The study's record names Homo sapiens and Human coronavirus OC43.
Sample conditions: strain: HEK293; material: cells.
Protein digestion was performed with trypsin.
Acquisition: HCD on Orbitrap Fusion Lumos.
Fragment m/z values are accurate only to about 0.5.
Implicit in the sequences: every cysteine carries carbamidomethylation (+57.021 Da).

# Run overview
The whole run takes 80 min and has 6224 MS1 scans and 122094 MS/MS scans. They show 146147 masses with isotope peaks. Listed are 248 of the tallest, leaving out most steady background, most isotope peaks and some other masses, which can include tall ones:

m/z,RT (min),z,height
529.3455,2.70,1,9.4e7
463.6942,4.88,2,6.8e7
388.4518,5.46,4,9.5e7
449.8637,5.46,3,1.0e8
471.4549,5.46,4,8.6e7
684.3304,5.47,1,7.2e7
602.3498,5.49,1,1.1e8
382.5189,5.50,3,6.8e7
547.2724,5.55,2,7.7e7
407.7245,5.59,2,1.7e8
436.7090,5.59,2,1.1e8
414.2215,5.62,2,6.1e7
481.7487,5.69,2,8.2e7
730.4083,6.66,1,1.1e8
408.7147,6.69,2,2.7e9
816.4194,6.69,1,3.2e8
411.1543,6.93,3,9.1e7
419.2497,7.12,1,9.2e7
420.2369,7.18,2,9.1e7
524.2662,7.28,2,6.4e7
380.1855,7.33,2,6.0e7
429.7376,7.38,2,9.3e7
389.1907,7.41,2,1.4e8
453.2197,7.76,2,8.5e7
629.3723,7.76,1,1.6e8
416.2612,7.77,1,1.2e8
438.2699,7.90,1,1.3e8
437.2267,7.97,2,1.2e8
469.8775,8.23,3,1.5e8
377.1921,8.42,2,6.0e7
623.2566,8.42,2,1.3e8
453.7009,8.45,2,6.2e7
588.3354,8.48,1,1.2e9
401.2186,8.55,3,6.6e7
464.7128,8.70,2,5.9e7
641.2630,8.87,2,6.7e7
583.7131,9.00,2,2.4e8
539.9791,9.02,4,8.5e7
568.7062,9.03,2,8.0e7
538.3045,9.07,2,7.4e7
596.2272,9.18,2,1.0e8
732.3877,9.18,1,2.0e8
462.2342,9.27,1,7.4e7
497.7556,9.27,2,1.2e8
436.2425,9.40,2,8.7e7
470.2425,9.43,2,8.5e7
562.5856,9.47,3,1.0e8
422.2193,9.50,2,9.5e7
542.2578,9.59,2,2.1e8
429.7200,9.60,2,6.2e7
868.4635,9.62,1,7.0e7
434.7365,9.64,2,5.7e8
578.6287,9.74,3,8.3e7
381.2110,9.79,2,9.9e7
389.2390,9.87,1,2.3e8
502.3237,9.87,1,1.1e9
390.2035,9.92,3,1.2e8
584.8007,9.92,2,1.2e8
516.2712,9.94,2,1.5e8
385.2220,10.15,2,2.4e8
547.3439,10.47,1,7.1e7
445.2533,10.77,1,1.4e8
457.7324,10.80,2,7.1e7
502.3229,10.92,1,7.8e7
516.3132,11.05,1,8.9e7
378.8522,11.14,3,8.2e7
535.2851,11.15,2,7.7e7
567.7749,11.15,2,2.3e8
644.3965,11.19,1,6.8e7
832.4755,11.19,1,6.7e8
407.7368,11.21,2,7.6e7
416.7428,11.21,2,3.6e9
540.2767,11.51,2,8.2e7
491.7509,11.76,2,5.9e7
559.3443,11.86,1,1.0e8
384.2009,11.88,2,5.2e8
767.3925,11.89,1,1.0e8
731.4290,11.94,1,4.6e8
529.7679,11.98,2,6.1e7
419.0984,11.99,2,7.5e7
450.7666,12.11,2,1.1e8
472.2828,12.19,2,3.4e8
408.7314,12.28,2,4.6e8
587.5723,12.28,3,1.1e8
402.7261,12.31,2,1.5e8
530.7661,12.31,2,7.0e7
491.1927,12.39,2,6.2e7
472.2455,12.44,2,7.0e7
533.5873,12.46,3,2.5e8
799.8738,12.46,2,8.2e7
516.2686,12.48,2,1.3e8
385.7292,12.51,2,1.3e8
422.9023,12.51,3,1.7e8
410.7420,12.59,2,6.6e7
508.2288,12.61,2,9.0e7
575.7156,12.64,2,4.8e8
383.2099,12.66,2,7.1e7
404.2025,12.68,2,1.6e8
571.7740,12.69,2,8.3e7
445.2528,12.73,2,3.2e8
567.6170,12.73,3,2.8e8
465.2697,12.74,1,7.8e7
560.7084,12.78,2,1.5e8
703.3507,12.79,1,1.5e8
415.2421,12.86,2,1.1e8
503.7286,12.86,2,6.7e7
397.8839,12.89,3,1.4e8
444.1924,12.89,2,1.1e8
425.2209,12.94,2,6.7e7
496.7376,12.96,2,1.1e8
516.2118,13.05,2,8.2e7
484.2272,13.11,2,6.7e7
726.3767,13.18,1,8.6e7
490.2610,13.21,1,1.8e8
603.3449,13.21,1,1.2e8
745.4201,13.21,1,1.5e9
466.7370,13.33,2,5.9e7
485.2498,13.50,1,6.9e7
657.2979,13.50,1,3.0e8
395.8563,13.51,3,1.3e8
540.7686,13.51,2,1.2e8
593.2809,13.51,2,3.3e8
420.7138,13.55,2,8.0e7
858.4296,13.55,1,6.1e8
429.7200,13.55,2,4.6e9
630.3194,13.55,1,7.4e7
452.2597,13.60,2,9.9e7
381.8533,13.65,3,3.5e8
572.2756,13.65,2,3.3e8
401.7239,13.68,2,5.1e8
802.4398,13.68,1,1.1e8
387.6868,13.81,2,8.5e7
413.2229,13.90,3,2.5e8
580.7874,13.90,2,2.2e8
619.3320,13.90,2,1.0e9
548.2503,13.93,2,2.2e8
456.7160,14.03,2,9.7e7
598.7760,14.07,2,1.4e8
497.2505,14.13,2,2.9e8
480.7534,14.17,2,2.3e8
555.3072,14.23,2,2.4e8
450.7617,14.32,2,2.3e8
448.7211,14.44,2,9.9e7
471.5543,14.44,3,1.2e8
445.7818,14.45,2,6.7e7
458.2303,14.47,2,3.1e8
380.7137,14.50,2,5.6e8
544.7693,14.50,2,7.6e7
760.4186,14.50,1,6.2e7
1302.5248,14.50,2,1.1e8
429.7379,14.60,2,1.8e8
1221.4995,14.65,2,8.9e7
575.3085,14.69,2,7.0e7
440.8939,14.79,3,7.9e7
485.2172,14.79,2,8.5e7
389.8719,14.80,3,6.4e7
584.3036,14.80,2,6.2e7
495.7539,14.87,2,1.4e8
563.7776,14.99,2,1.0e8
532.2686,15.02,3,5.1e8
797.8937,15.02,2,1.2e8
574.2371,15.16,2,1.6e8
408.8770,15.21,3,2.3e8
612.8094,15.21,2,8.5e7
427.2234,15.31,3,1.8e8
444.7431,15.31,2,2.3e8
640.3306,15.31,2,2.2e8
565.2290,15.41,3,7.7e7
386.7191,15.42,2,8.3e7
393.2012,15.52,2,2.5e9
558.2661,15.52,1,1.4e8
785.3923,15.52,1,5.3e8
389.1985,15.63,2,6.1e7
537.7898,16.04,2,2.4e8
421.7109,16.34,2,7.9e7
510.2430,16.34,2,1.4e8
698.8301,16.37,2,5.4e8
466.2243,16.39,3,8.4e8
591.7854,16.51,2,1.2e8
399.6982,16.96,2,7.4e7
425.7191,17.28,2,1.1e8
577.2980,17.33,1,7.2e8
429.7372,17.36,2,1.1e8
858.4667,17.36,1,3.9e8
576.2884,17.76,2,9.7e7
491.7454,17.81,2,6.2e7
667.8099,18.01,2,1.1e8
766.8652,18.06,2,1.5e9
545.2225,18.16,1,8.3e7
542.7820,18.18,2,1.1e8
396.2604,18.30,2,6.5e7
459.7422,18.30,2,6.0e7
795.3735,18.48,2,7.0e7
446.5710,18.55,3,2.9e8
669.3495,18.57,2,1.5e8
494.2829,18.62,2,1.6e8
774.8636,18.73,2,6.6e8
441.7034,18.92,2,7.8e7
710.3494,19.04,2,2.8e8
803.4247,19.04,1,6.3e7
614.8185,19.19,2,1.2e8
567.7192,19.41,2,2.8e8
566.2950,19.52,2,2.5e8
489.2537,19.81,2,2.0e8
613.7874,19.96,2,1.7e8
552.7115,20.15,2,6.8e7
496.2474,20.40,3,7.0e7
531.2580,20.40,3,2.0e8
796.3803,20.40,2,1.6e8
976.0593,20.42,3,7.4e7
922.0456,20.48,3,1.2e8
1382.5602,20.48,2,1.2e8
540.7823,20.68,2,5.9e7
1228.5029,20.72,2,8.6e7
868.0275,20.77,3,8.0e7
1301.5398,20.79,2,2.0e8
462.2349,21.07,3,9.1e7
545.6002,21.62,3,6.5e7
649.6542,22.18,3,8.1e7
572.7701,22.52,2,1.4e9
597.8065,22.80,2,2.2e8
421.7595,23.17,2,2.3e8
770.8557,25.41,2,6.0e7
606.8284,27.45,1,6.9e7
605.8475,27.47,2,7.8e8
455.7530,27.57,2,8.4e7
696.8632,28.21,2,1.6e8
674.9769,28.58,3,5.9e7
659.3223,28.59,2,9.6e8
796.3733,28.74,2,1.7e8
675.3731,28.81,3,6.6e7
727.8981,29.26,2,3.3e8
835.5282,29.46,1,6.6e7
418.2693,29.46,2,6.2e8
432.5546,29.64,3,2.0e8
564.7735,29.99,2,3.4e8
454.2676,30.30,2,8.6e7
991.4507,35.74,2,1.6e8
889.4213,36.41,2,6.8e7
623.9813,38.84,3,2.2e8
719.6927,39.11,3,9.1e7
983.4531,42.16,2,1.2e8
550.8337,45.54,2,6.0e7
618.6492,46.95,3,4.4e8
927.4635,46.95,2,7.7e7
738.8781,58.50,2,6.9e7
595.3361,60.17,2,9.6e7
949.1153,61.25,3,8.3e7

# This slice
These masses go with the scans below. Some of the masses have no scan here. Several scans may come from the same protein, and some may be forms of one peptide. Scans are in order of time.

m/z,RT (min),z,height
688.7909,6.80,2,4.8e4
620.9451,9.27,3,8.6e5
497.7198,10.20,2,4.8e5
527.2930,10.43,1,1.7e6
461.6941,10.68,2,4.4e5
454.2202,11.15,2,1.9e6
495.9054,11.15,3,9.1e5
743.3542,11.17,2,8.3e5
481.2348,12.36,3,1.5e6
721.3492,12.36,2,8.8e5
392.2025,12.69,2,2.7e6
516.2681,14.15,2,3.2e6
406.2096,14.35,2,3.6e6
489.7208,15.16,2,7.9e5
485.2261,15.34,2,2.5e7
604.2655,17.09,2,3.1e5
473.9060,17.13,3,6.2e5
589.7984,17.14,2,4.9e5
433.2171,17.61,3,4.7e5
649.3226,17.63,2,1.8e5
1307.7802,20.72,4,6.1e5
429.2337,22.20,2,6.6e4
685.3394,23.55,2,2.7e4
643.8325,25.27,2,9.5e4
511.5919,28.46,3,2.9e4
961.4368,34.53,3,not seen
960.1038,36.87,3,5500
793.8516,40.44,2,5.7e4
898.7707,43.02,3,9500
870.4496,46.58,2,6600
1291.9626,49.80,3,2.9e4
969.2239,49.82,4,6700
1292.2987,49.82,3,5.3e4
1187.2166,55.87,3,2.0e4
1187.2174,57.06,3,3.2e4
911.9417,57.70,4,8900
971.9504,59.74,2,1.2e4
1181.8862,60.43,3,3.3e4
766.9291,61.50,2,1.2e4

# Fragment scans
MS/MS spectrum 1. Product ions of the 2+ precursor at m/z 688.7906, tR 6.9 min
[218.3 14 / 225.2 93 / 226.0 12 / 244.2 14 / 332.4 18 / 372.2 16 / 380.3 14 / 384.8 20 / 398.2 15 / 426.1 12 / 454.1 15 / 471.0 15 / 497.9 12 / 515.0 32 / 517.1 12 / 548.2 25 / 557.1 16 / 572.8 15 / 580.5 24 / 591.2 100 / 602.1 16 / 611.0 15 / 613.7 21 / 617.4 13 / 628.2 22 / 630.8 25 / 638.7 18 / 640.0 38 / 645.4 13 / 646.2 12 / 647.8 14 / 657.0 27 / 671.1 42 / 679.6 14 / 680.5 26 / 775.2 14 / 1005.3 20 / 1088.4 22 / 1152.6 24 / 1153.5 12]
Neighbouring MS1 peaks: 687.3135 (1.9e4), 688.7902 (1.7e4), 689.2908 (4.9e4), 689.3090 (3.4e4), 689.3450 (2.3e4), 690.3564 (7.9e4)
Peak labels: {"y2": 218.3, "y3": 332.4, "y5": 548.2, "y7": 775.2, "y9": 1005.3, "y10": 1152.6, "b2": 225.2, "b3": 372.2, "b5": 602.1, "b10++": 580.5, "y11++ or y6-NH3": 645.4, "parent-H2O++": 679.6, "y10 iso1": 1153.5}
Possible peptides:
  SHM[Oxidation]DDLNSENAK (prob. 99%)

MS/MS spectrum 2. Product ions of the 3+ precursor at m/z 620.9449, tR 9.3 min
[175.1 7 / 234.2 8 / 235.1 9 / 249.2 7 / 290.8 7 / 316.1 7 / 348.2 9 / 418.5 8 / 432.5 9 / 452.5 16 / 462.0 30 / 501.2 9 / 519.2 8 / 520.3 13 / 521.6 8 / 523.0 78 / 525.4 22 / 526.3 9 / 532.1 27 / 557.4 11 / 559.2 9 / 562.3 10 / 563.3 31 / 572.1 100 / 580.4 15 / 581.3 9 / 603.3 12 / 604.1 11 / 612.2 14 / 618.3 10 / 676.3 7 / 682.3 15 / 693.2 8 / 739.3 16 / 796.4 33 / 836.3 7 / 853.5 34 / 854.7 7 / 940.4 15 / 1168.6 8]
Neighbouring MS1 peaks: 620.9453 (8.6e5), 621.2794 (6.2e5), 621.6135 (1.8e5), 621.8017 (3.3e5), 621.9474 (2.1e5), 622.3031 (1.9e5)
Peak labels: {"y2": 234.2, "y3": 348.2, "y3++": 175.1, "y6": 682.3, "y7": 739.3, "y8": 796.4, "y9": 853.5, "y10": 940.4, "y14": 1168.6, "b5": 580.4, "b5++": 290.8, "b6": 693.2, "b2-NH3": 249.2, "b5-NH3": 563.3, "b6-NH3": 676.3, "y9 iso1": 854.7}
Possible peptides:
  QHGEQLGGGGSGGGGYNNSK (prob. 99%)

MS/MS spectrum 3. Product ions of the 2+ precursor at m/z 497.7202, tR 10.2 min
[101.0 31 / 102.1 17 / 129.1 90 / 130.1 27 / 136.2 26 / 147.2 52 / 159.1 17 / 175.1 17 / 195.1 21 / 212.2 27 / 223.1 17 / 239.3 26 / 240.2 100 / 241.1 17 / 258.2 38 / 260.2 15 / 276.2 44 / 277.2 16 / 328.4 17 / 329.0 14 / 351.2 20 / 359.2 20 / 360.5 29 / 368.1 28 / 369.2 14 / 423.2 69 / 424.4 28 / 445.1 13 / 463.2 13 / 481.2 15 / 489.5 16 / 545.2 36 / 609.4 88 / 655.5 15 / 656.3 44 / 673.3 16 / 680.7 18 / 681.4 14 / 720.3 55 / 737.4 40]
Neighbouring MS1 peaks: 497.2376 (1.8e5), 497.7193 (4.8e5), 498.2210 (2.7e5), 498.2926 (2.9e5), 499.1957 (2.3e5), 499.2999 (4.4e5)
Peak labels: {"y1": 147.2, "y2": 276.2, "y3": 423.2, "y4": 609.4, "y5": 737.4, "b2": 258.2, "y1-H2O": 129.1, "b2-H2O": 240.2, "b3-H2O": 368.1, "imm. W": 159.1}
Possible peptides:
  EQQWM[Oxidation]EK (prob. 99%)

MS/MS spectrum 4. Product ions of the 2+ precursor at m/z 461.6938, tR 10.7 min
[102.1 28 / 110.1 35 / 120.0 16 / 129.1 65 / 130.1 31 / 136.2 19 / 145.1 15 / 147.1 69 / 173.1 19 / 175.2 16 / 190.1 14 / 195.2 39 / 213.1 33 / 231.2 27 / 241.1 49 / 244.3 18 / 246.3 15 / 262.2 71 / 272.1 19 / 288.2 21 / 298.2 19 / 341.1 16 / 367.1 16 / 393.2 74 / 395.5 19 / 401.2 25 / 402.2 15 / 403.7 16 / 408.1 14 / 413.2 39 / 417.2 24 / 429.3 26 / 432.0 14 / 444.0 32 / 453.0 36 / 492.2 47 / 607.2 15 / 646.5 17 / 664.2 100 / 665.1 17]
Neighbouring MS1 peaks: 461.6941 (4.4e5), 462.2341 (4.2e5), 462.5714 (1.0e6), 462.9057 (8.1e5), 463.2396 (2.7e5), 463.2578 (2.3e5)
Peak labels: {"y1": 147.1, "y2": 262.2, "y3": 393.2, "y4": 492.2, "y5": 607.2, "y6": 664.2, "y1-H2O": 129.1, "b2-H2O": 241.1, "b3-H2O": 298.2, "a1": 102.1, "a2": 231.2, "a3": 288.2, "parent-H2O++": 453.0, "y6 iso1": 665.1}
Possible peptides:
  EEGDVMDK (prob. 99%)

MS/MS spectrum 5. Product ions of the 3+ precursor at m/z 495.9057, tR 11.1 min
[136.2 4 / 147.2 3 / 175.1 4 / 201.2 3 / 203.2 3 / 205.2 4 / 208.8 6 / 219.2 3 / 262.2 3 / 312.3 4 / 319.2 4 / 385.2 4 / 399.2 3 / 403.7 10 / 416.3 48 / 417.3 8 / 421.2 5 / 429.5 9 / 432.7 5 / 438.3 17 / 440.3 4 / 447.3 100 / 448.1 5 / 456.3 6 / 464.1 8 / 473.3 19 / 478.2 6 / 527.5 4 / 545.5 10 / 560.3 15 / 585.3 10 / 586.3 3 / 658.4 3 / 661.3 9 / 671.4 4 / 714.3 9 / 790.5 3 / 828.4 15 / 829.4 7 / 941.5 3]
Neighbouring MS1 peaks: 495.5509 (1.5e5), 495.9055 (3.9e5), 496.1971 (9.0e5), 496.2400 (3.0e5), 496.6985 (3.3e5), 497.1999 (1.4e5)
Peak labels: {"y1": 175.1, "y3": 319.2, "y4": 416.3, "y5": 545.5, "y6": 658.4, "b2++": 136.2, "b3": 385.2, "b4": 456.3, "b5": 585.3, "b6": 714.3, "b7": 828.4, "b8": 941.5, "y4-NH3": 399.2, "b4-H2O": 438.3, "y4 iso1": 417.3, "b5 iso1": 586.3, "b7 iso1": 829.4}
Possible peptides:
  RNNAEENLEPSGR (prob. 99%)

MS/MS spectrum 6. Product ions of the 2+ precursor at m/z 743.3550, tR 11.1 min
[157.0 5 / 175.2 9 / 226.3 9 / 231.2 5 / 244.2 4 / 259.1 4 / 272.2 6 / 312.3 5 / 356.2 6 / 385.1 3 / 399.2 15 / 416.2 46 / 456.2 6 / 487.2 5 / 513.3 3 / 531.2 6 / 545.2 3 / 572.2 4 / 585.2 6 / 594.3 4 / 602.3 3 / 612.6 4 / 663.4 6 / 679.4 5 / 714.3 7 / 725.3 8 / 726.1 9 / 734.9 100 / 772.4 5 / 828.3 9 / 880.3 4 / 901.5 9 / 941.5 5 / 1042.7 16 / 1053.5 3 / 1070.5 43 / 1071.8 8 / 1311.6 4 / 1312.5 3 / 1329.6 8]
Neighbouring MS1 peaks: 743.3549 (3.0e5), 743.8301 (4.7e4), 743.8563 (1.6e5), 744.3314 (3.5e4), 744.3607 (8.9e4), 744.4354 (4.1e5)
The same neutral mass as scan 5, in a different charge state and at about the same time. Shared peaks include scan 5's b4, b5, b6, b7, b8, y1, y4 and y5.
Peak labels: {"y1": 175.2, "y4": 416.2, "y5": 545.2, "y7": 772.4, "y8": 901.5, "y12": 1329.6, "b3": 385.1, "b4": 456.2, "b5": 585.2, "b6": 714.3, "b7": 828.3, "b8": 941.5, "b9": 1070.5, "y1-H2O": 157.0, "y4-NH3": 399.2, "b9-NH3": 1053.5}
Possible peptides:
  RNNAEENLEPSGR (prob. 99%)

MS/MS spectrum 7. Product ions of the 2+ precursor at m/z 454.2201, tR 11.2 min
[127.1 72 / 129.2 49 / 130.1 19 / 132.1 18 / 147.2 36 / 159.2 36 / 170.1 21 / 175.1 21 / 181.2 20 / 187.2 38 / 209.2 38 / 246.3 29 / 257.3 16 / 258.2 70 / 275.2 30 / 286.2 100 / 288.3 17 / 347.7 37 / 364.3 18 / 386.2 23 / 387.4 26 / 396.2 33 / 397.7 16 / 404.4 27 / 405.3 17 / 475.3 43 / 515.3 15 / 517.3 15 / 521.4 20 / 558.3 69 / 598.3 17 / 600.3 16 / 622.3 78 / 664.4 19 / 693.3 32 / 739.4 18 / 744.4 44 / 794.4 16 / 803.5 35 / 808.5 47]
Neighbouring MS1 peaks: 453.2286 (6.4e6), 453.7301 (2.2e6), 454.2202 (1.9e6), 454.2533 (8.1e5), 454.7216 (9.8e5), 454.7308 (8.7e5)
Peak labels: {"y1": 147.2, "y2": 275.2, "y3": 404.4, "y4": 475.3, "y5": 622.3, "y6": 808.5, "b2": 286.2, "y1-H2O": 129.2, "y2-H2O": 257.3, "y3-H2O": 386.2, "a2": 258.2, "imm. W": 159.2}
Possible peptides:
  VWM[Oxidation]AEQK (prob. 99%)

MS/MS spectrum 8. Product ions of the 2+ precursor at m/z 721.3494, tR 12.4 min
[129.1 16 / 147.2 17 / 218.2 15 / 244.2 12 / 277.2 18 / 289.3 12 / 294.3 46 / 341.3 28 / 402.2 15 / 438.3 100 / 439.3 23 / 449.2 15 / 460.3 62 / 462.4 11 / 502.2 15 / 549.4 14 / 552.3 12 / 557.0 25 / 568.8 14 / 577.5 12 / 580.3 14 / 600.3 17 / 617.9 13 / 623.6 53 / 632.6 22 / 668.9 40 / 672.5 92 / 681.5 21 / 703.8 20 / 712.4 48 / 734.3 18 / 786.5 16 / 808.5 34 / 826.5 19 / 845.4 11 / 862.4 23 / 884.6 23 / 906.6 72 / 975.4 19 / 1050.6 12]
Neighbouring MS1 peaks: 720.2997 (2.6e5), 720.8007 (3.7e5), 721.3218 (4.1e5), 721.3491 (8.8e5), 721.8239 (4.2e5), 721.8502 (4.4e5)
Peak labels: {"y1": 147.2, "y2": 218.2, "y3": 289.3, "y7": 734.3, "y8": 862.4, "y9": 975.4, "y10++": 557.0, "y11++": 600.3, "b5": 580.3, "b10++": 577.5, "y1-H2O": 129.1, "y8-NH3": 845.4, "b4-H2O": 449.2, "a5": 552.3, "parent-H2O++": 712.4}
Possible peptides:
  ELSHLQSENDAAK (prob. 99%)

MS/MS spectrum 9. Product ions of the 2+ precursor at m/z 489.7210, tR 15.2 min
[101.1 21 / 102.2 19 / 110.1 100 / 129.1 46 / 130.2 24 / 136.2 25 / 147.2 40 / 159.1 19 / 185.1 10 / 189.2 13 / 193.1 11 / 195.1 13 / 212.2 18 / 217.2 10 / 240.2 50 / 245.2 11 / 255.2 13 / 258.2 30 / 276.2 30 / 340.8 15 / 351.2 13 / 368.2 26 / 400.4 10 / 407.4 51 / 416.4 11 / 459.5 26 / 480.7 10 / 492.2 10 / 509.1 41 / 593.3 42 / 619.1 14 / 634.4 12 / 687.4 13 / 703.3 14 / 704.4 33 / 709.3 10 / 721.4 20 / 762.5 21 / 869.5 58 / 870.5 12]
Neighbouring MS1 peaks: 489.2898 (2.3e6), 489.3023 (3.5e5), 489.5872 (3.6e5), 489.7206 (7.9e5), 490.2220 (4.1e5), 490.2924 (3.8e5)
Compared with scan 3, the neutral mass is about 16.00 Da lighter. Shared peaks include scan 3's b2, y1 and y2. Shifted by that mass: that scan's y3 to 407.4, y4 to 593.3, y5 to 721.4.
Peak labels: {"y1": 147.2, "y2": 276.2, "y3": 407.4, "y4": 593.3, "y5": 721.4, "b2": 258.2, "b5": 703.3, "y1-H2O": 129.1, "y5-NH3": 704.4, "y6-H2O++": 416.4, "b2-H2O": 240.2, "b3-H2O": 368.2, "parent-H2O++": 480.7, "imm. W": 159.1}
Possible peptides:
  EQQWMEK (prob. 98%)

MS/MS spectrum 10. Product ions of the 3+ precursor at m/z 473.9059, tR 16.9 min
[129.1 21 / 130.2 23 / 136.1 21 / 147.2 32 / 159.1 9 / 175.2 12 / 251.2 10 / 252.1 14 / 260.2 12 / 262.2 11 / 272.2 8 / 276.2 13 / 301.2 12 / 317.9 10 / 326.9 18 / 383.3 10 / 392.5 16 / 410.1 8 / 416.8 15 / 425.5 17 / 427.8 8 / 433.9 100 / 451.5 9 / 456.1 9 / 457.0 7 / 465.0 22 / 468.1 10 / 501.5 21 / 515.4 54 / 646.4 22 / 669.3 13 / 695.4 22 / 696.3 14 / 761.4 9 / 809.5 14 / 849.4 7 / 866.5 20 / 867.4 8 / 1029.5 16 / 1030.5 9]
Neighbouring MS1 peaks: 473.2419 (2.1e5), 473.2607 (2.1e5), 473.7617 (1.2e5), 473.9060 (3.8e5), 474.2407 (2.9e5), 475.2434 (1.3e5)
Peak labels: {"y1": 147.2, "y2": 260.2, "y5": 669.3, "b5++": 326.9, "b7": 866.5, "b7++": 433.9, "b8": 1029.5, "b8++": 515.4, "y1-H2O": 129.1, "y1-NH3": 130.2, "b5-H2O++": 317.9, "b7-NH3": 849.4, "b2-H2O or b4++": 276.2, "parent-H2O+++": 468.1, "imm. Y": 136.1, "b7 iso1": 867.4, "b8 iso1": 1030.5}
Possible peptides:
  HRQETVDYMIK (prob. 99%)

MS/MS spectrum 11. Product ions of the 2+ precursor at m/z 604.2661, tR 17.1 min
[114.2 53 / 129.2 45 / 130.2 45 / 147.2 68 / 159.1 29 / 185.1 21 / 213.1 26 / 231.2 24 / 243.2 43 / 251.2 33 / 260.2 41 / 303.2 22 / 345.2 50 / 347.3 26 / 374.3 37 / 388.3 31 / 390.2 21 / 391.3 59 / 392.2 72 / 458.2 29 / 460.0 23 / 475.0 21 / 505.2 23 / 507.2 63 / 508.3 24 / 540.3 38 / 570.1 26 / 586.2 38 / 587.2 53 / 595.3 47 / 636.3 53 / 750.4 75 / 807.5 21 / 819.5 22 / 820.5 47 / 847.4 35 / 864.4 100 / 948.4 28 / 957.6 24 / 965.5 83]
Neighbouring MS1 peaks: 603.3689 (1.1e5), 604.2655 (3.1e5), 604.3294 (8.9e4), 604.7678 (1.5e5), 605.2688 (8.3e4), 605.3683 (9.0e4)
Peak labels: {"y1": 147.2, "y2": 260.2, "y3": 347.3, "y4": 507.2, "y5": 636.3, "y6": 750.4, "y7": 864.4, "y8": 965.5, "b1": 114.2, "b2": 243.2, "b4": 458.2, "b8": 948.4, "y1-H2O": 129.2, "parent-H2O++": 595.3, "y4 iso1": 508.3}
Possible peptides:
  [Acetyl]-AETNNECSIK (prob. 99%)

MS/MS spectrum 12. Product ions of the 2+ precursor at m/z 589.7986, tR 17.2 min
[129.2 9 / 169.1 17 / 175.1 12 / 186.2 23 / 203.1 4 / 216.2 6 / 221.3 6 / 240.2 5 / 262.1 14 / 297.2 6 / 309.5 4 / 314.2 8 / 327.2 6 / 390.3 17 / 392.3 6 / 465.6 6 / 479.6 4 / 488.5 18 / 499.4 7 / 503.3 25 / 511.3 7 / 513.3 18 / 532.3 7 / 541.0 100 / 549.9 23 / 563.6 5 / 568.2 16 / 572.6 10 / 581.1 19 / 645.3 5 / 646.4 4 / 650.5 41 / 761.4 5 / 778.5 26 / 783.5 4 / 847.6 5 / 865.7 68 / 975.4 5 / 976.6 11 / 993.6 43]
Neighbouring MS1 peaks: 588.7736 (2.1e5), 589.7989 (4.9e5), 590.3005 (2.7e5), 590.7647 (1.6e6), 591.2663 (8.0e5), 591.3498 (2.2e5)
Peak labels: {"y1": 175.1, "y2": 262.1, "y3": 390.3, "y4": 503.3, "y5": 650.5, "y6": 778.5, "y7": 865.7, "y8": 993.6, "b2": 186.2, "b3": 314.2, "y7-H2O": 847.6, "y8-H2O++": 488.5, "b2-NH3": 169.1, "b3-NH3": 297.2, "b5-H2O": 511.3, "y8-NH3 or a9": 976.6, "parent-H2O++": 581.1}
Possible peptides:
  GQQSQFLQSR (prob. 99%)

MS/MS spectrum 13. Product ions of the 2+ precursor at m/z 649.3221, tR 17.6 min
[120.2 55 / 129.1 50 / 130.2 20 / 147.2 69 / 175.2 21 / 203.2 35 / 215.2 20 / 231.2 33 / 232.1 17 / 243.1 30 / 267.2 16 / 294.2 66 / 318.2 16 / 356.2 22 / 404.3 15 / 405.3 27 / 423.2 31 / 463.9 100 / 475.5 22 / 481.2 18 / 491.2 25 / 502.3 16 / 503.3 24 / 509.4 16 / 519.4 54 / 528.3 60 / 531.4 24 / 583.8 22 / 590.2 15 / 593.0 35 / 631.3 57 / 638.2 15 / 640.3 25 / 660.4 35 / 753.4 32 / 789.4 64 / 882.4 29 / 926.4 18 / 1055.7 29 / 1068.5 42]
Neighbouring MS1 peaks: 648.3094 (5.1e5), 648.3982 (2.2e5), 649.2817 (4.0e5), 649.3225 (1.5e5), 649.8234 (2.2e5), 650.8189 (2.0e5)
Peak labels: {"y1": 175.2, "y2": 232.1, "y5": 531.4, "y6": 660.4, "y7": 789.4, "y8": 926.4, "y8++": 463.9, "y9": 1055.7, "y9++": 528.3, "y10++": 593.0, "b2": 243.1, "b4": 509.4, "b5": 638.2, "b4-H2O": 491.2, "a4": 481.2, "a2 or y2-NH3": 215.2, "parent-H2O++": 640.3}
Possible peptides:
  LEEHEESLVGR (prob. 99%)

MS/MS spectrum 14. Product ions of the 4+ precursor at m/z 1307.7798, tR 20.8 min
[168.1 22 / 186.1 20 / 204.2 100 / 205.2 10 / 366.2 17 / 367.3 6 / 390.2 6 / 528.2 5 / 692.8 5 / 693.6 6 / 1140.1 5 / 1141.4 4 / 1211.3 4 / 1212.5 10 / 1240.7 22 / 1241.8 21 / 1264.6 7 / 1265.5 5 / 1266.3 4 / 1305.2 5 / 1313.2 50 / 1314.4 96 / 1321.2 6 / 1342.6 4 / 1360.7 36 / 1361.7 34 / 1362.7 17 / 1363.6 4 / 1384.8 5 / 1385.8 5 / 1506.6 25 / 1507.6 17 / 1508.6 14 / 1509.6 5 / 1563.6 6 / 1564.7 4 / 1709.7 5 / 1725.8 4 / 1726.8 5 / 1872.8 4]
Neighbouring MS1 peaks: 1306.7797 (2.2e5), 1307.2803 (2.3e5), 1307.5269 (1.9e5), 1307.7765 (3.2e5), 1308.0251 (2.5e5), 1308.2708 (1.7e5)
Peak labels: -
Possible peptides: no peptide assigned

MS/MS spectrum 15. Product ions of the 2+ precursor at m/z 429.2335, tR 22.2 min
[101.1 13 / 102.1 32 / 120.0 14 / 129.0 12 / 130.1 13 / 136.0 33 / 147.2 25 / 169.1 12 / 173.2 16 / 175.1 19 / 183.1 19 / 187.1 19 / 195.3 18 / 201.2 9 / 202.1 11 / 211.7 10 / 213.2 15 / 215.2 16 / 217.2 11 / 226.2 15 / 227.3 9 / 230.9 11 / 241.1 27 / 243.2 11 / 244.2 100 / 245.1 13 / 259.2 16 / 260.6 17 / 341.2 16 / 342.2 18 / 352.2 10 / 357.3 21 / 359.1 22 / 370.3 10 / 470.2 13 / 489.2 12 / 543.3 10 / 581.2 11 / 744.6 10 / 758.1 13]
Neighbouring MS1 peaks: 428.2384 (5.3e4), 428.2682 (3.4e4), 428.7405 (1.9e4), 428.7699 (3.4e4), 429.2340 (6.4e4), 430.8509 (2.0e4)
Peak labels: {"y1": 147.2, "y2": 244.2, "y3": 357.3, "b2": 259.2, "y2-H2O": 226.2, "b2-H2O": 241.1, "a1": 102.1}
Possible peptides:
  EEELLPK (prob. 99%)

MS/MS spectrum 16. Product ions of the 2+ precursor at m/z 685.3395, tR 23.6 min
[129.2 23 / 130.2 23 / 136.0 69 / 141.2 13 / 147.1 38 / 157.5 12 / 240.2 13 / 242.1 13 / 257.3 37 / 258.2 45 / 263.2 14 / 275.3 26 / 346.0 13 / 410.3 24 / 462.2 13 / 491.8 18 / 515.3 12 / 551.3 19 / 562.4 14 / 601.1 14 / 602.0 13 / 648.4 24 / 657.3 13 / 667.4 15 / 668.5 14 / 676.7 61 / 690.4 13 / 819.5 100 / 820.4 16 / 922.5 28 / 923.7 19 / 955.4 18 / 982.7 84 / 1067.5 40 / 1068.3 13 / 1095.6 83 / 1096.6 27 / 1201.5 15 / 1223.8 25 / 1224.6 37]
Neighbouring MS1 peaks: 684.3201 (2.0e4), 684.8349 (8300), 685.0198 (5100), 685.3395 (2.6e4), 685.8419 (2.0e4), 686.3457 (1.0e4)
Peak labels: {"y1": 147.1, "y2": 275.3, "y4": 551.3, "y7": 955.4, "b4": 562.4, "b5": 690.4, "b5++": 346.0, "b6": 819.5, "b6++": 410.3, "b7": 982.7, "b7++": 491.8, "b8": 1095.6, "b9": 1223.8, "y2-H2O": 257.3, "a2": 258.2, "a1 or y1-H2O": 129.2, "parent-H2O++": 676.7, "imm. Y": 136.0, "b6 iso1": 820.4, "b8 iso1": 1096.6}
Possible peptides:
  REEFQEYLQK (prob. 99%)

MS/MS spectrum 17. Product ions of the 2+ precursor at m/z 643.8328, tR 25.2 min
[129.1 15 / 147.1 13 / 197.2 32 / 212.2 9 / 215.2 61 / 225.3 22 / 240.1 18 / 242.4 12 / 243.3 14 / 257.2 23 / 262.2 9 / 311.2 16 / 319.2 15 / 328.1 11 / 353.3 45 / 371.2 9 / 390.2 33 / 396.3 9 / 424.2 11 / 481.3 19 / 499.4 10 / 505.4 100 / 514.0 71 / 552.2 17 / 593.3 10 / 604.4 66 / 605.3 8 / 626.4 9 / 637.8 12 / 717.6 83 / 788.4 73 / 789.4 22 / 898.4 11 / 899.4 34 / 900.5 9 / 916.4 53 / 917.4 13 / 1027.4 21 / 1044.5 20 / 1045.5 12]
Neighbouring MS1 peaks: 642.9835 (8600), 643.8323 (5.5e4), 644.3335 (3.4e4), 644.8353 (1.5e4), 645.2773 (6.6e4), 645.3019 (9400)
Peak labels: {"y1": 147.1, "y2": 262.2, "y3": 319.2, "y4": 390.2, "y5": 505.4, "y6": 604.4, "y7": 717.6, "y8": 788.4, "y9": 916.4, "y10": 1044.5, "b2": 243.3, "b3": 371.2, "b4": 499.4, "y1-H2O": 129.1, "y9-H2O": 898.4, "b2-H2O": 225.3, "b3-H2O": 353.3, "b4-H2O": 481.3, "b5-H2O": 552.2, "a2": 215.2, "y6 iso1": 605.3, "y8 iso1": 789.4, "y9 iso1": 917.4, "y10 iso1": 1045.5}
Possible peptides:
  EIQQALVDAGDK (prob. 99%)

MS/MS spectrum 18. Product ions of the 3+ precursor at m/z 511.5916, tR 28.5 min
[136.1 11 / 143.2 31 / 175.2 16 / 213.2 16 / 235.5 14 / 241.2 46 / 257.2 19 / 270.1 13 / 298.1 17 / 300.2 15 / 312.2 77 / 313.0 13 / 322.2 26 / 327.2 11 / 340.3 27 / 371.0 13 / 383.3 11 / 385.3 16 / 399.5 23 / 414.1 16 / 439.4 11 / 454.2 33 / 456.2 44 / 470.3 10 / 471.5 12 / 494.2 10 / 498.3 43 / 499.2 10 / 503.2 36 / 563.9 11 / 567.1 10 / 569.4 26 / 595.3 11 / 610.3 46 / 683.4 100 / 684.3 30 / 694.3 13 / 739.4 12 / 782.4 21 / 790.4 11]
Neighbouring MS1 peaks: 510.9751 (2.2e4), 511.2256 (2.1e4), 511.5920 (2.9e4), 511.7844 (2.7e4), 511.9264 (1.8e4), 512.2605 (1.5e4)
Peak labels: {"y1": 175.2, "y2": 322.2, "b2": 270.1, "b4": 498.3, "y4 or b5": 595.3, "b4 iso1": 499.2}
Possible peptides:
  LREVPGDGNCLFR (prob. 99%)

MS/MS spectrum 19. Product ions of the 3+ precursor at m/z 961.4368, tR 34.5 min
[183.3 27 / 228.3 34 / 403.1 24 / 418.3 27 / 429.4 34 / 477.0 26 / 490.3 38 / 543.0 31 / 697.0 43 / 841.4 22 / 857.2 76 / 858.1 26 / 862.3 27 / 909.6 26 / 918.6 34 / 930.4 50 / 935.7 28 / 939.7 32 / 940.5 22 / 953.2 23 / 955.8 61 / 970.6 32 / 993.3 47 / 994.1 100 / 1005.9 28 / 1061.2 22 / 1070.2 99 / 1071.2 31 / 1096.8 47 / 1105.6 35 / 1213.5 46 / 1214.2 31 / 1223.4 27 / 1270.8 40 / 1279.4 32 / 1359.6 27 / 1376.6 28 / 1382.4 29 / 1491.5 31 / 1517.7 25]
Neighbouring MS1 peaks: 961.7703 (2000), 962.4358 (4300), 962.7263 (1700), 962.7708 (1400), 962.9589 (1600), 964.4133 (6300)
Peak labels: {"y4": 477.0, "y7": 857.2, "y7++": 429.4, "y8": 970.6, "y11": 1376.6, "y12": 1491.5, "y18++": 1070.2, "y19++": 1105.6, "y21++": 1213.5, "y22++": 1270.8, "b2": 228.3, "b8": 841.4, "y18-H2O++": 1061.2, "b24-H2O++ or y11-NH3": 1359.6, "parent-H2O+++": 955.8, "y7 iso1": 858.1}
Possible peptides:
  INDNSEAPAHLQTDFQMLHQDESNK (prob. 90%)

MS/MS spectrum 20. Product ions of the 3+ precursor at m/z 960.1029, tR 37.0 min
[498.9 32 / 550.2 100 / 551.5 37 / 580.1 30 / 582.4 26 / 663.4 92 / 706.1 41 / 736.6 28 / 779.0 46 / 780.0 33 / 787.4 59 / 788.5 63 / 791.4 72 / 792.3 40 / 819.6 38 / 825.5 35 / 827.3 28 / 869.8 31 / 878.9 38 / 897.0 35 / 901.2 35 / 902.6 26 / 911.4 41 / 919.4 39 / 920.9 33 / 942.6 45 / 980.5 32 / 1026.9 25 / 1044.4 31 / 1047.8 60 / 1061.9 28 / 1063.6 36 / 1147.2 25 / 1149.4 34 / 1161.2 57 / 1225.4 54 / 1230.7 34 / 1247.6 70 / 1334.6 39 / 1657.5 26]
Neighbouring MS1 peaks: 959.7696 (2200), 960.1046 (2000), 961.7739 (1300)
Peak labels: {"y4": 550.2, "y5": 663.4, "y6": 791.4, "y7": 919.4, "y8": 1047.8, "y10": 1247.6, "y11": 1334.6, "y17++": 1026.9, "y18+++": 736.6, "y19++": 1161.2, "y20++": 1225.4, "b7": 827.3, "b17++": 980.5, "b18++": 1044.4, "y7-NH3": 902.6, "b10-H2O++": 582.4, "y6 iso1": 792.3}
Possible peptides:
  SDPEELREPQQ[Deamidated]SFSEAQQQLCNTR (prob. 45%)
  SDPEELREPQ[Deamidated]QSFSEAQQQLCNTR (prob. 40%)

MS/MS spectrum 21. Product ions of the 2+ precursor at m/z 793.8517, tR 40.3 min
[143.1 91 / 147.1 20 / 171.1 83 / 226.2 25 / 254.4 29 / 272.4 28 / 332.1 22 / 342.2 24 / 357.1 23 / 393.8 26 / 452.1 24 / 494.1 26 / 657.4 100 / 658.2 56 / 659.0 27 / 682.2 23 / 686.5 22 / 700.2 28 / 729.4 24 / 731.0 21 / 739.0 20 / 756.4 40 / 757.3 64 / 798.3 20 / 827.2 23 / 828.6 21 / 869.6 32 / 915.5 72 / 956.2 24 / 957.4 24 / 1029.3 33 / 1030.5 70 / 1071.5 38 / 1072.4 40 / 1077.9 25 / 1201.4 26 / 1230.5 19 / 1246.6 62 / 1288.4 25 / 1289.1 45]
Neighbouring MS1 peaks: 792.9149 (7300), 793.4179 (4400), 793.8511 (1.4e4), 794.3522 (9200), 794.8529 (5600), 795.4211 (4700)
Peak labels: -
Possible peptides: unassigned

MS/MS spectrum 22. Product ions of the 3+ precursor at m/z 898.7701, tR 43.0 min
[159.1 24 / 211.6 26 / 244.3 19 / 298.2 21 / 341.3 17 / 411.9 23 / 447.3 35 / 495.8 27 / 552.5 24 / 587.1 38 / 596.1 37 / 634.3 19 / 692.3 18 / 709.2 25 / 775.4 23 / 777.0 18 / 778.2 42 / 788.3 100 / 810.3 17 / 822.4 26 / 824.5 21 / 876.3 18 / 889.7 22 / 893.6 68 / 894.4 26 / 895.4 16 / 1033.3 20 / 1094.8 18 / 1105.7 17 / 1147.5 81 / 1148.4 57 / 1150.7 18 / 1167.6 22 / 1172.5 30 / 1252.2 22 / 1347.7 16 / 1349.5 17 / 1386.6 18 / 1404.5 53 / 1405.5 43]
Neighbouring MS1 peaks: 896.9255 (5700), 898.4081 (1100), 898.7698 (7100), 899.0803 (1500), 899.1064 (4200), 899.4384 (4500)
Peak labels: {"y8": 788.3, "y11": 1147.5, "y13": 1347.7, "y14": 1404.5, "b8": 822.4, "b8++": 411.9, "b9": 893.6, "b9++": 447.3, "b10++": 495.8, "b11++": 552.5, "b12++": 596.1, "y14-H2O": 1386.6, "b9-NH3": 876.3, "b12-H2O": 1172.5, "y6 or b6": 634.3, "b9 iso1": 894.4, "y11 iso1": 1148.4, "y14 iso1": 1405.5}
Possible peptides:
  LGQHVVGMAPLSVGSLDDEPGGEAETK picked at isotope +1 (prob. 85%)

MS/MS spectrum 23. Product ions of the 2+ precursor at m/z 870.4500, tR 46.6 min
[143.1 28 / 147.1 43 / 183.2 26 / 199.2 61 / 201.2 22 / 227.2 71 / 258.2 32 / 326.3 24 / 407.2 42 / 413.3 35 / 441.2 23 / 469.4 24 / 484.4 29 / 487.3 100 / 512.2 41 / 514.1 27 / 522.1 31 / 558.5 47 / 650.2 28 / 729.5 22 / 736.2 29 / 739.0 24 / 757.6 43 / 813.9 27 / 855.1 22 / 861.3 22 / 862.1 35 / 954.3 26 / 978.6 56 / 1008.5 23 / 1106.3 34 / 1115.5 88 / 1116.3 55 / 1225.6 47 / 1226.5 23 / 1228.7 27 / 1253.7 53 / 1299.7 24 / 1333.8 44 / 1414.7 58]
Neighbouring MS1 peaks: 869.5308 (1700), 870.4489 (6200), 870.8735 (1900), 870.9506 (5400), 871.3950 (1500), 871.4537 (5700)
Peak labels: {"y1": 147.1, "y3": 407.2, "y4": 522.1, "y6": 736.2, "y8": 978.6, "y9": 1115.5, "y9++": 558.5, "y10": 1228.7, "y11": 1299.7, "y11++": 650.2, "y12": 1414.7, "y13++": 757.6, "y14++": 813.9, "b2": 227.2, "b3": 326.3, "b4": 441.2, "b5": 512.2, "b12": 1333.8, "a2": 199.2, "a4": 413.3, "a5": 484.4, "parent-H2O++": 861.3, "y9 iso1": 1116.3}
Possible peptides:
  LLVDAIHNQLTDMEK (prob. 99%)

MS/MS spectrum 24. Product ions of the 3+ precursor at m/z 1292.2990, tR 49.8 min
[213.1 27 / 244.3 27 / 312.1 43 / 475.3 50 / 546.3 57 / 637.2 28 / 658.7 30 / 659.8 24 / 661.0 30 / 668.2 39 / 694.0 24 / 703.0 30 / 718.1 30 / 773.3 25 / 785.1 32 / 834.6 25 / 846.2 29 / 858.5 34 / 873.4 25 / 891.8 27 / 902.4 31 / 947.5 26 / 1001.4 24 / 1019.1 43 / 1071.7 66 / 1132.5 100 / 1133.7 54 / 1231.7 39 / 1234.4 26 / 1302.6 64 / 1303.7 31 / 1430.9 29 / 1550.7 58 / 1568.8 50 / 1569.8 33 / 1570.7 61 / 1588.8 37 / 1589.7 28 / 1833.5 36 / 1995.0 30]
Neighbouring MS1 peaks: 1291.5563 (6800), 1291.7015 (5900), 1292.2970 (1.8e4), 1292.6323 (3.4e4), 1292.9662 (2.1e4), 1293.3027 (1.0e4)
Peak labels: {"y4": 475.3, "y5": 546.3, "y7": 773.3, "y8": 902.4, "y10": 1132.5, "y11": 1231.7, "y12": 1302.6, "y13": 1430.9, "y15": 1588.8, "y18": 1995.0, "b7": 846.2, "b8": 947.5, "b12++": 668.2, "b14": 1568.8, "b14++": 785.1, "b9-NH3": 1001.4, "b14-H2O": 1550.7, "y12 iso1": 1303.7, "b14 iso1": 1569.8, "y15 iso1": 1589.7}
Possible peptides:
  LPLQQHETASQTSFPDVYNEGTQAVTEENIASLQK picked at isotope +1 (prob. 75%)
  LPLQQHETASQ[Deamidated]TSFPDVYNEGTQAVTEENIASLQK (prob. 5%)

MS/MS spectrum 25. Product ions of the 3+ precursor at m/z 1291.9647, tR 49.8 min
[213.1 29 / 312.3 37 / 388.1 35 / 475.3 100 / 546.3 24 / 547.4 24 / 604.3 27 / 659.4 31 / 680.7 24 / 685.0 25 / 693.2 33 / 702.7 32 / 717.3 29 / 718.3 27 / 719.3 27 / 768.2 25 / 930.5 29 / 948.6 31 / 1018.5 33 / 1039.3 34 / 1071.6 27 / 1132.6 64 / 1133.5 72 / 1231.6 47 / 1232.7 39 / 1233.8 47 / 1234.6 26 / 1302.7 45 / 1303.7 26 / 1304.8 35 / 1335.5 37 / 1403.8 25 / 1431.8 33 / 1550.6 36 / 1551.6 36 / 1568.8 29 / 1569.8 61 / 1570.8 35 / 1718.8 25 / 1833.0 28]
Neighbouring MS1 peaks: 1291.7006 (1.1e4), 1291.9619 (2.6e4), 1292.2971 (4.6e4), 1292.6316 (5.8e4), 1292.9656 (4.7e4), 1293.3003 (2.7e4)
Peak labels: {"y3": 388.1, "y4": 475.3, "y5": 546.3, "y6": 659.4, "y10": 1132.6, "y11": 1231.6, "y12": 1302.7, "b6": 717.3, "b9": 1018.5, "b14": 1568.8, "b8-NH3": 930.5, "y11 iso1": 1232.7, "y12 iso1": 1303.7}
Possible peptides:
  LPLQQHETASQTSFPDVYNEGTQAVTEENIASLQK (prob. 90%)

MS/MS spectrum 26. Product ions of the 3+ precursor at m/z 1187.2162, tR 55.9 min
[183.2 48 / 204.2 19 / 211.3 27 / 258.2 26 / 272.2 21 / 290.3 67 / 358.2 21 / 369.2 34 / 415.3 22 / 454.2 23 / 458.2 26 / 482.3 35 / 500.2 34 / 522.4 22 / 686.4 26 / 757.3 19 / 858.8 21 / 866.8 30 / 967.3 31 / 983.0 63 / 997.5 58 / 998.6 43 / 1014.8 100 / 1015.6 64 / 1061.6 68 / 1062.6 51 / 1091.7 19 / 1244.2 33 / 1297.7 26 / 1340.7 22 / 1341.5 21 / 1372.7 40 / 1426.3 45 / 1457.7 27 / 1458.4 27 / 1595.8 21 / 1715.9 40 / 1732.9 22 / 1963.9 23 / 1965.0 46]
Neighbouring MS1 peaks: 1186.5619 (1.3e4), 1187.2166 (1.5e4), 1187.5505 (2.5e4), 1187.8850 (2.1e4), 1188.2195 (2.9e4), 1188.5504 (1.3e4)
Peak labels: {"y4": 522.4, "y9": 1061.6, "y13++": 757.3, "y19++": 1014.8, "y29++": 1457.7, "y33++": 1715.9, "b2": 290.3, "b4": 500.2, "b2-H2O": 272.2, "b3-H2O": 369.2, "b4-H2O": 482.3, "b6-H2O": 686.4, "y9 iso1": 1062.6}
Possible peptides:
  ECPLFGLSGINASSVPTDGSGPSMHPSELIAEM[Oxidation]R (prob. 85%)

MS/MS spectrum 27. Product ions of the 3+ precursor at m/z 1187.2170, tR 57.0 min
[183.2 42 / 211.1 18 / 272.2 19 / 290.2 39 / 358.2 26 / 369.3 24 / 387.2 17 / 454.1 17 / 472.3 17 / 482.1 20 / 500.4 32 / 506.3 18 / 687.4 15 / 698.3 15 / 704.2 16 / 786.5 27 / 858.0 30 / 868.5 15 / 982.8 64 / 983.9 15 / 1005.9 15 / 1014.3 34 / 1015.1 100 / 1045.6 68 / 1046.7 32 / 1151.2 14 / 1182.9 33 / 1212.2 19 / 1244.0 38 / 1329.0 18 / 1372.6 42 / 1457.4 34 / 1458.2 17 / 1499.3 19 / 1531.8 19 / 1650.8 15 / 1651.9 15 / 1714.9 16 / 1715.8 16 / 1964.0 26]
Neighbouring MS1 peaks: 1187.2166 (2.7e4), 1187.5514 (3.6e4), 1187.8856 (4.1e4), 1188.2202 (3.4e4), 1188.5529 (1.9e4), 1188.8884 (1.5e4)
The same precursor as scan 26. A modification may sit on another residue here, which would move the fragments between the two sites. The peaks in common include that scan's b2, b4 and y29++.
Peak labels: {"y4": 506.3, "y9": 1045.6, "y10": 1182.9, "y16": 1714.9, "y16++": 858.0, "y19++": 1014.3, "y22++": 1151.2, "y24++": 1244.0, "y26++": 1329.0, "y27++": 1372.6, "y29++": 1457.4, "b2": 290.2, "b3": 387.2, "b4": 500.4, "b2-H2O": 272.2, "b3-H2O": 369.3, "b6-NH3": 687.4, "a4": 472.3, "y19-H2O++ or y19-NH3++": 1005.9, "y9 iso1": 1046.7, "y16 iso1": 1715.8}
Possible peptides:
  ECPLFGLSGINASSVPTDGSGPSM[Oxidation]HPSELIAEMR (prob. 90%)

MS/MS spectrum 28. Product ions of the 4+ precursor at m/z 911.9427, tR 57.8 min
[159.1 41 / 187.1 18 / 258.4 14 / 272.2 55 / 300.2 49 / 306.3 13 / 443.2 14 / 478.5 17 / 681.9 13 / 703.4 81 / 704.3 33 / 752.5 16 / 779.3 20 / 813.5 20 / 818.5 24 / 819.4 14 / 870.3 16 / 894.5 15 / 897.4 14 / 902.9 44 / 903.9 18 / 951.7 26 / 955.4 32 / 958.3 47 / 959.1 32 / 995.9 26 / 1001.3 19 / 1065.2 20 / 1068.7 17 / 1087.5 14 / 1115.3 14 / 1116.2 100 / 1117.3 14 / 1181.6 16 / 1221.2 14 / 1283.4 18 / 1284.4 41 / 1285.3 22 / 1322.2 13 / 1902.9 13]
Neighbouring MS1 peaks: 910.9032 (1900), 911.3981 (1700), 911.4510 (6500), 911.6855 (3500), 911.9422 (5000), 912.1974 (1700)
Peak labels: {"y6": 703.4, "y7": 818.5, "y8": 955.4, "y8++": 478.5, "y9": 1068.7, "y10": 1181.6, "y16++": 951.7, "y19++": 1065.2, "y23++": 1283.4, "y26+++": 958.3, "b2": 300.2, "a2": 272.2, "y14++ or b15-H2O++": 813.5, "y15++ or b7": 870.3, "y17++ or b18-H2O++": 1001.3, "imm. W": 159.1, "y6 iso1": 704.3, "y7 iso1": 819.4}
Possible peptides:
  LWSEEQPAHPLQVGAVYLGEEELLHDPMGQDR picked at isotope +1 (prob. 80%)

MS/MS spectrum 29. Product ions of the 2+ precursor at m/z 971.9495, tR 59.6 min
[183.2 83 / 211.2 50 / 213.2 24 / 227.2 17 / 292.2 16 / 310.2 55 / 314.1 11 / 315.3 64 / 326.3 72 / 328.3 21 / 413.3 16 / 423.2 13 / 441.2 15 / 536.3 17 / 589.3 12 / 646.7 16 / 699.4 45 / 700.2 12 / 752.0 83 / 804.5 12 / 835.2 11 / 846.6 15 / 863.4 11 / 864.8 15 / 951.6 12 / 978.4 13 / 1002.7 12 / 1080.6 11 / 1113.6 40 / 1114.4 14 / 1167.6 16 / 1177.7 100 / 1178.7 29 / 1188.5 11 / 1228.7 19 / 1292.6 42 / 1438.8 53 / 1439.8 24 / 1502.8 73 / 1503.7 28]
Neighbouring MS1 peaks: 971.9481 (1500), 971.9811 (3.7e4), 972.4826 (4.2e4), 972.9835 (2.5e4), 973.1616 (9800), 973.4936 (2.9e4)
Peak labels: {"y4": 589.3, "y7": 951.6, "y8": 1080.6, "y9": 1167.6, "y12": 1502.8, "y12++": 752.0, "y14++": 864.8, "b4": 441.2, "y5-H2O": 699.4, "b4-H2O": 423.2, "a4": 413.3, "b8 or y6-NH3": 863.4, "y5-H2O iso1": 700.2, "y12 iso1": 1503.7}
Possible peptides:
  DVPESFTSEAYQWLN[Deamidated]R (prob. 70%)

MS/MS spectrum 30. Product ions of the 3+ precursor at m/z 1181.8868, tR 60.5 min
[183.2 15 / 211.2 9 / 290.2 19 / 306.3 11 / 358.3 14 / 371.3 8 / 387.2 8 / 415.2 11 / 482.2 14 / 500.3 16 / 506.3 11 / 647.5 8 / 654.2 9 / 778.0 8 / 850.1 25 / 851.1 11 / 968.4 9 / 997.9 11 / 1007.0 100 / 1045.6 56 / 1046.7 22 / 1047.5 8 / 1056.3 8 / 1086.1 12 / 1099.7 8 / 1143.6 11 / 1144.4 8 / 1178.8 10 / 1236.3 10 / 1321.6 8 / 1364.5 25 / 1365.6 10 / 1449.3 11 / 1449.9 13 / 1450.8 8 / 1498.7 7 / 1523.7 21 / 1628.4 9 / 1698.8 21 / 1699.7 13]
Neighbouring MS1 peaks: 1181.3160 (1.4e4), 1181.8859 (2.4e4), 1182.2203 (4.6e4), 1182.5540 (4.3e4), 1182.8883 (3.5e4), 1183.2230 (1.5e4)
Compared with scan 26, this peptide measures about 15.99 Da lighter. The peaks in common include that scan's b2 and b4. Moved by the same mass, divided by the ion's charge: scan 26's y4 to 506.3, y9 to 1045.6, y29++ to 1449.3.
Peak labels: {"y2": 306.3, "y4": 506.3, "y9": 1045.6, "y14++": 778.0, "y16": 1698.8, "y16++": 850.1, "y20++": 1056.3, "y21++": 1099.7, "y23++": 1178.8, "y27++": 1364.5, "y29++": 1449.3, "b2": 290.2, "b3": 387.2, "b4": 500.3, "b5": 647.5, "y9 iso1": 1046.7, "y16 iso1": 1699.7}
Possible peptides:
  ECPLFGLSGINASSVPTDGSGPSMHPSELIAEMR (prob. 90%)

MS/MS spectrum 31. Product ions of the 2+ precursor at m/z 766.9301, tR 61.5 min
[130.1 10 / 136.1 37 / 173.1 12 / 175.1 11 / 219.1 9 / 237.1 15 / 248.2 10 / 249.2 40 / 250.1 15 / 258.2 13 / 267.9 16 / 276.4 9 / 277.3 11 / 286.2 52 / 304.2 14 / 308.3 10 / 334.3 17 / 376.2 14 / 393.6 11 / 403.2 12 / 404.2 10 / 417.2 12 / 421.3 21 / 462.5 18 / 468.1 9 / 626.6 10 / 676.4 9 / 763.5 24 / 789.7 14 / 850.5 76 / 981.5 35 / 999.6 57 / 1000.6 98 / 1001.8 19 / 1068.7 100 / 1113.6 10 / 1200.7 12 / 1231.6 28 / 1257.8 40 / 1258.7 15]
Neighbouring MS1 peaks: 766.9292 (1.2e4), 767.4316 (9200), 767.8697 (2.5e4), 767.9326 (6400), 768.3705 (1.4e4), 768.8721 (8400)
Peak labels: {"y1": 175.1, "y2": 304.2, "y3": 417.2, "y6": 789.7, "y8": 999.6, "b2": 277.3, "b3": 334.3, "b4": 421.3, "y2-H2O": 286.2, "b4-H2O": 403.2, "a2": 249.2, "imm. Y": 136.1}
Possible peptides:
  LYGSLPLCVLLER (prob. 95%)

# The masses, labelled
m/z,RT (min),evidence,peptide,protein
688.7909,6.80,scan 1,SHM[Oxidation]DDLNSENAK,GOLGB1
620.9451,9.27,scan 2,QHGEQLGGGGSGGGGYNNSK,PUM1
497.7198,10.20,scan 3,EQQWM[Oxidation]EK,OTUD3
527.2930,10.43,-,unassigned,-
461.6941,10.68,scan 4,EEGDVMDK,PUM1
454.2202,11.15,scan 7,VWM[Oxidation]AEQK,CIR1
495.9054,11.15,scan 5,RNNAEENLEPSGR,OTUD3
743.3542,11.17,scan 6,RNNAEENLEPSGR,OTUD3
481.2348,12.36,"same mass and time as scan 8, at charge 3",ELSHLQSENDAAK,KIF5A
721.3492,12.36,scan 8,ELSHLQSENDAAK,KIF5A
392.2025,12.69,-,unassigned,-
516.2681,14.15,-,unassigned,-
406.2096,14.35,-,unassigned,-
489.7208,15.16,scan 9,EQQWMEK,OTUD3
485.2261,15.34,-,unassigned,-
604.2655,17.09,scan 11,[Acetyl]-AETNNECSIK,KIF5A
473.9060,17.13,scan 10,HRQETVDYMIK,OTUD3
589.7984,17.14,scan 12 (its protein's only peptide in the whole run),GQQSQFLQSR,PARP8 (rests on one peptide)
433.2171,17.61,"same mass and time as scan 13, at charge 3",LEEHEESLVGR,GOLGB1
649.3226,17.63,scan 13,LEEHEESLVGR,GOLGB1
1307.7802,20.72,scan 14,unassigned,-
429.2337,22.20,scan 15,EEELLPK,RDH14
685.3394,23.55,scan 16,REEFQEYLQK,SNX14
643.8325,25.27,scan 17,EIQQALVDAGDK,UFSP2
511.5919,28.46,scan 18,LREVPGDGNCLFR,OTUD3
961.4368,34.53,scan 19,INDNSEAPAHLQTDFQMLHQDESNK,OTUD3
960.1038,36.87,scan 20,SDPEELREPQQ[Deamidated]SFSEAQQQLCNTR (site uncertain),GOLGB1
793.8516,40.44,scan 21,unassigned,-
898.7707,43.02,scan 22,LGQHVVGMAPLSVGSLDDEPGGEAETK picked at isotope +1,TSFM
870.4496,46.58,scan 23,LLVDAIHNQLTDMEK,UFSP2
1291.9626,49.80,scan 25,LPLQQHETASQTSFPDVYNEGTQAVTEENIASLQK,GOLGB1
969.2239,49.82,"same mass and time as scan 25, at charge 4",LPLQQHETASQTSFPDVYNEGTQAVTEENIASLQK,GOLGB1
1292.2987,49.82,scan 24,LPLQQHETASQTSFPDVYNEGTQAVTEENIASLQK picked at isotope +1 (uncertain),"GOLGB1, if the peptide is right"
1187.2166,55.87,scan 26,ECPLFGLSGINASSVPTDGSGPSMHPSELIAEM[Oxidation]R,CIR1
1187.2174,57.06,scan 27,ECPLFGLSGINASSVPTDGSGPSM[Oxidation]HPSELIAEMR,CIR1
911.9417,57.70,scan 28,LWSEEQPAHPLQVGAVYLGEEELLHDPMGQDR picked at isotope +1 (uncertain),"TXNDC15, if the peptide is right"
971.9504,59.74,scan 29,DVPESFTSEAYQWLN[Deamidated]R (uncertain),"WDR75, if the peptide is right"
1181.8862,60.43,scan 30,ECPLFGLSGINASSVPTDGSGPSMHPSELIAEMR,CIR1
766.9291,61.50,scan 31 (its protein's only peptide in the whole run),LYGSLPLCVLLER,RCE1 (rests on one peptide)

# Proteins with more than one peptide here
- Scans 1, 13, 20 and 25: 4 peptides of Golgin subfamily B member 1 (GOLGB1, Q14789). These scans cover residues 261-271, 441-475, 2517-2528 and 3124-3147 of its 3259 residues. Scan 24 may belong here too.
- Scans 2 and 4: 2 peptides of Pumilio homolog 1 (PUM1, Q14671). These scans cover residues 88-107 and 271-278 of its 1186 residues.
- Scans 3, 5, 6, 9, 10, 18 and 19: 5 peptides of OTU domain-containing protein 3 (OTUD3, Q5T2D3). These scans cover residues 67-79, 95-105, 189-213, 277-289 and 348-354 of its 398 residues.
- Scans 7, 26, 27 and 30: 2 peptides of Corepressor interacting with RBPJ 1 (CIR1, Q86X95). These scans cover residues 25-31 and 142-175 of its 450 residues.
- Scans 8 and 11: 2 peptides of Kinesin heavy chain isoform 5A (KIF5A, Q12840). These scans cover residues 2-11 and 469-481 of its 1032 residues.
- Scans 17 and 23: 2 peptides of Ufm1-specific protease 2 (UFSP2, Q9NUQ7). These scans cover residues 168-182 and 329-340 of its 469 residues.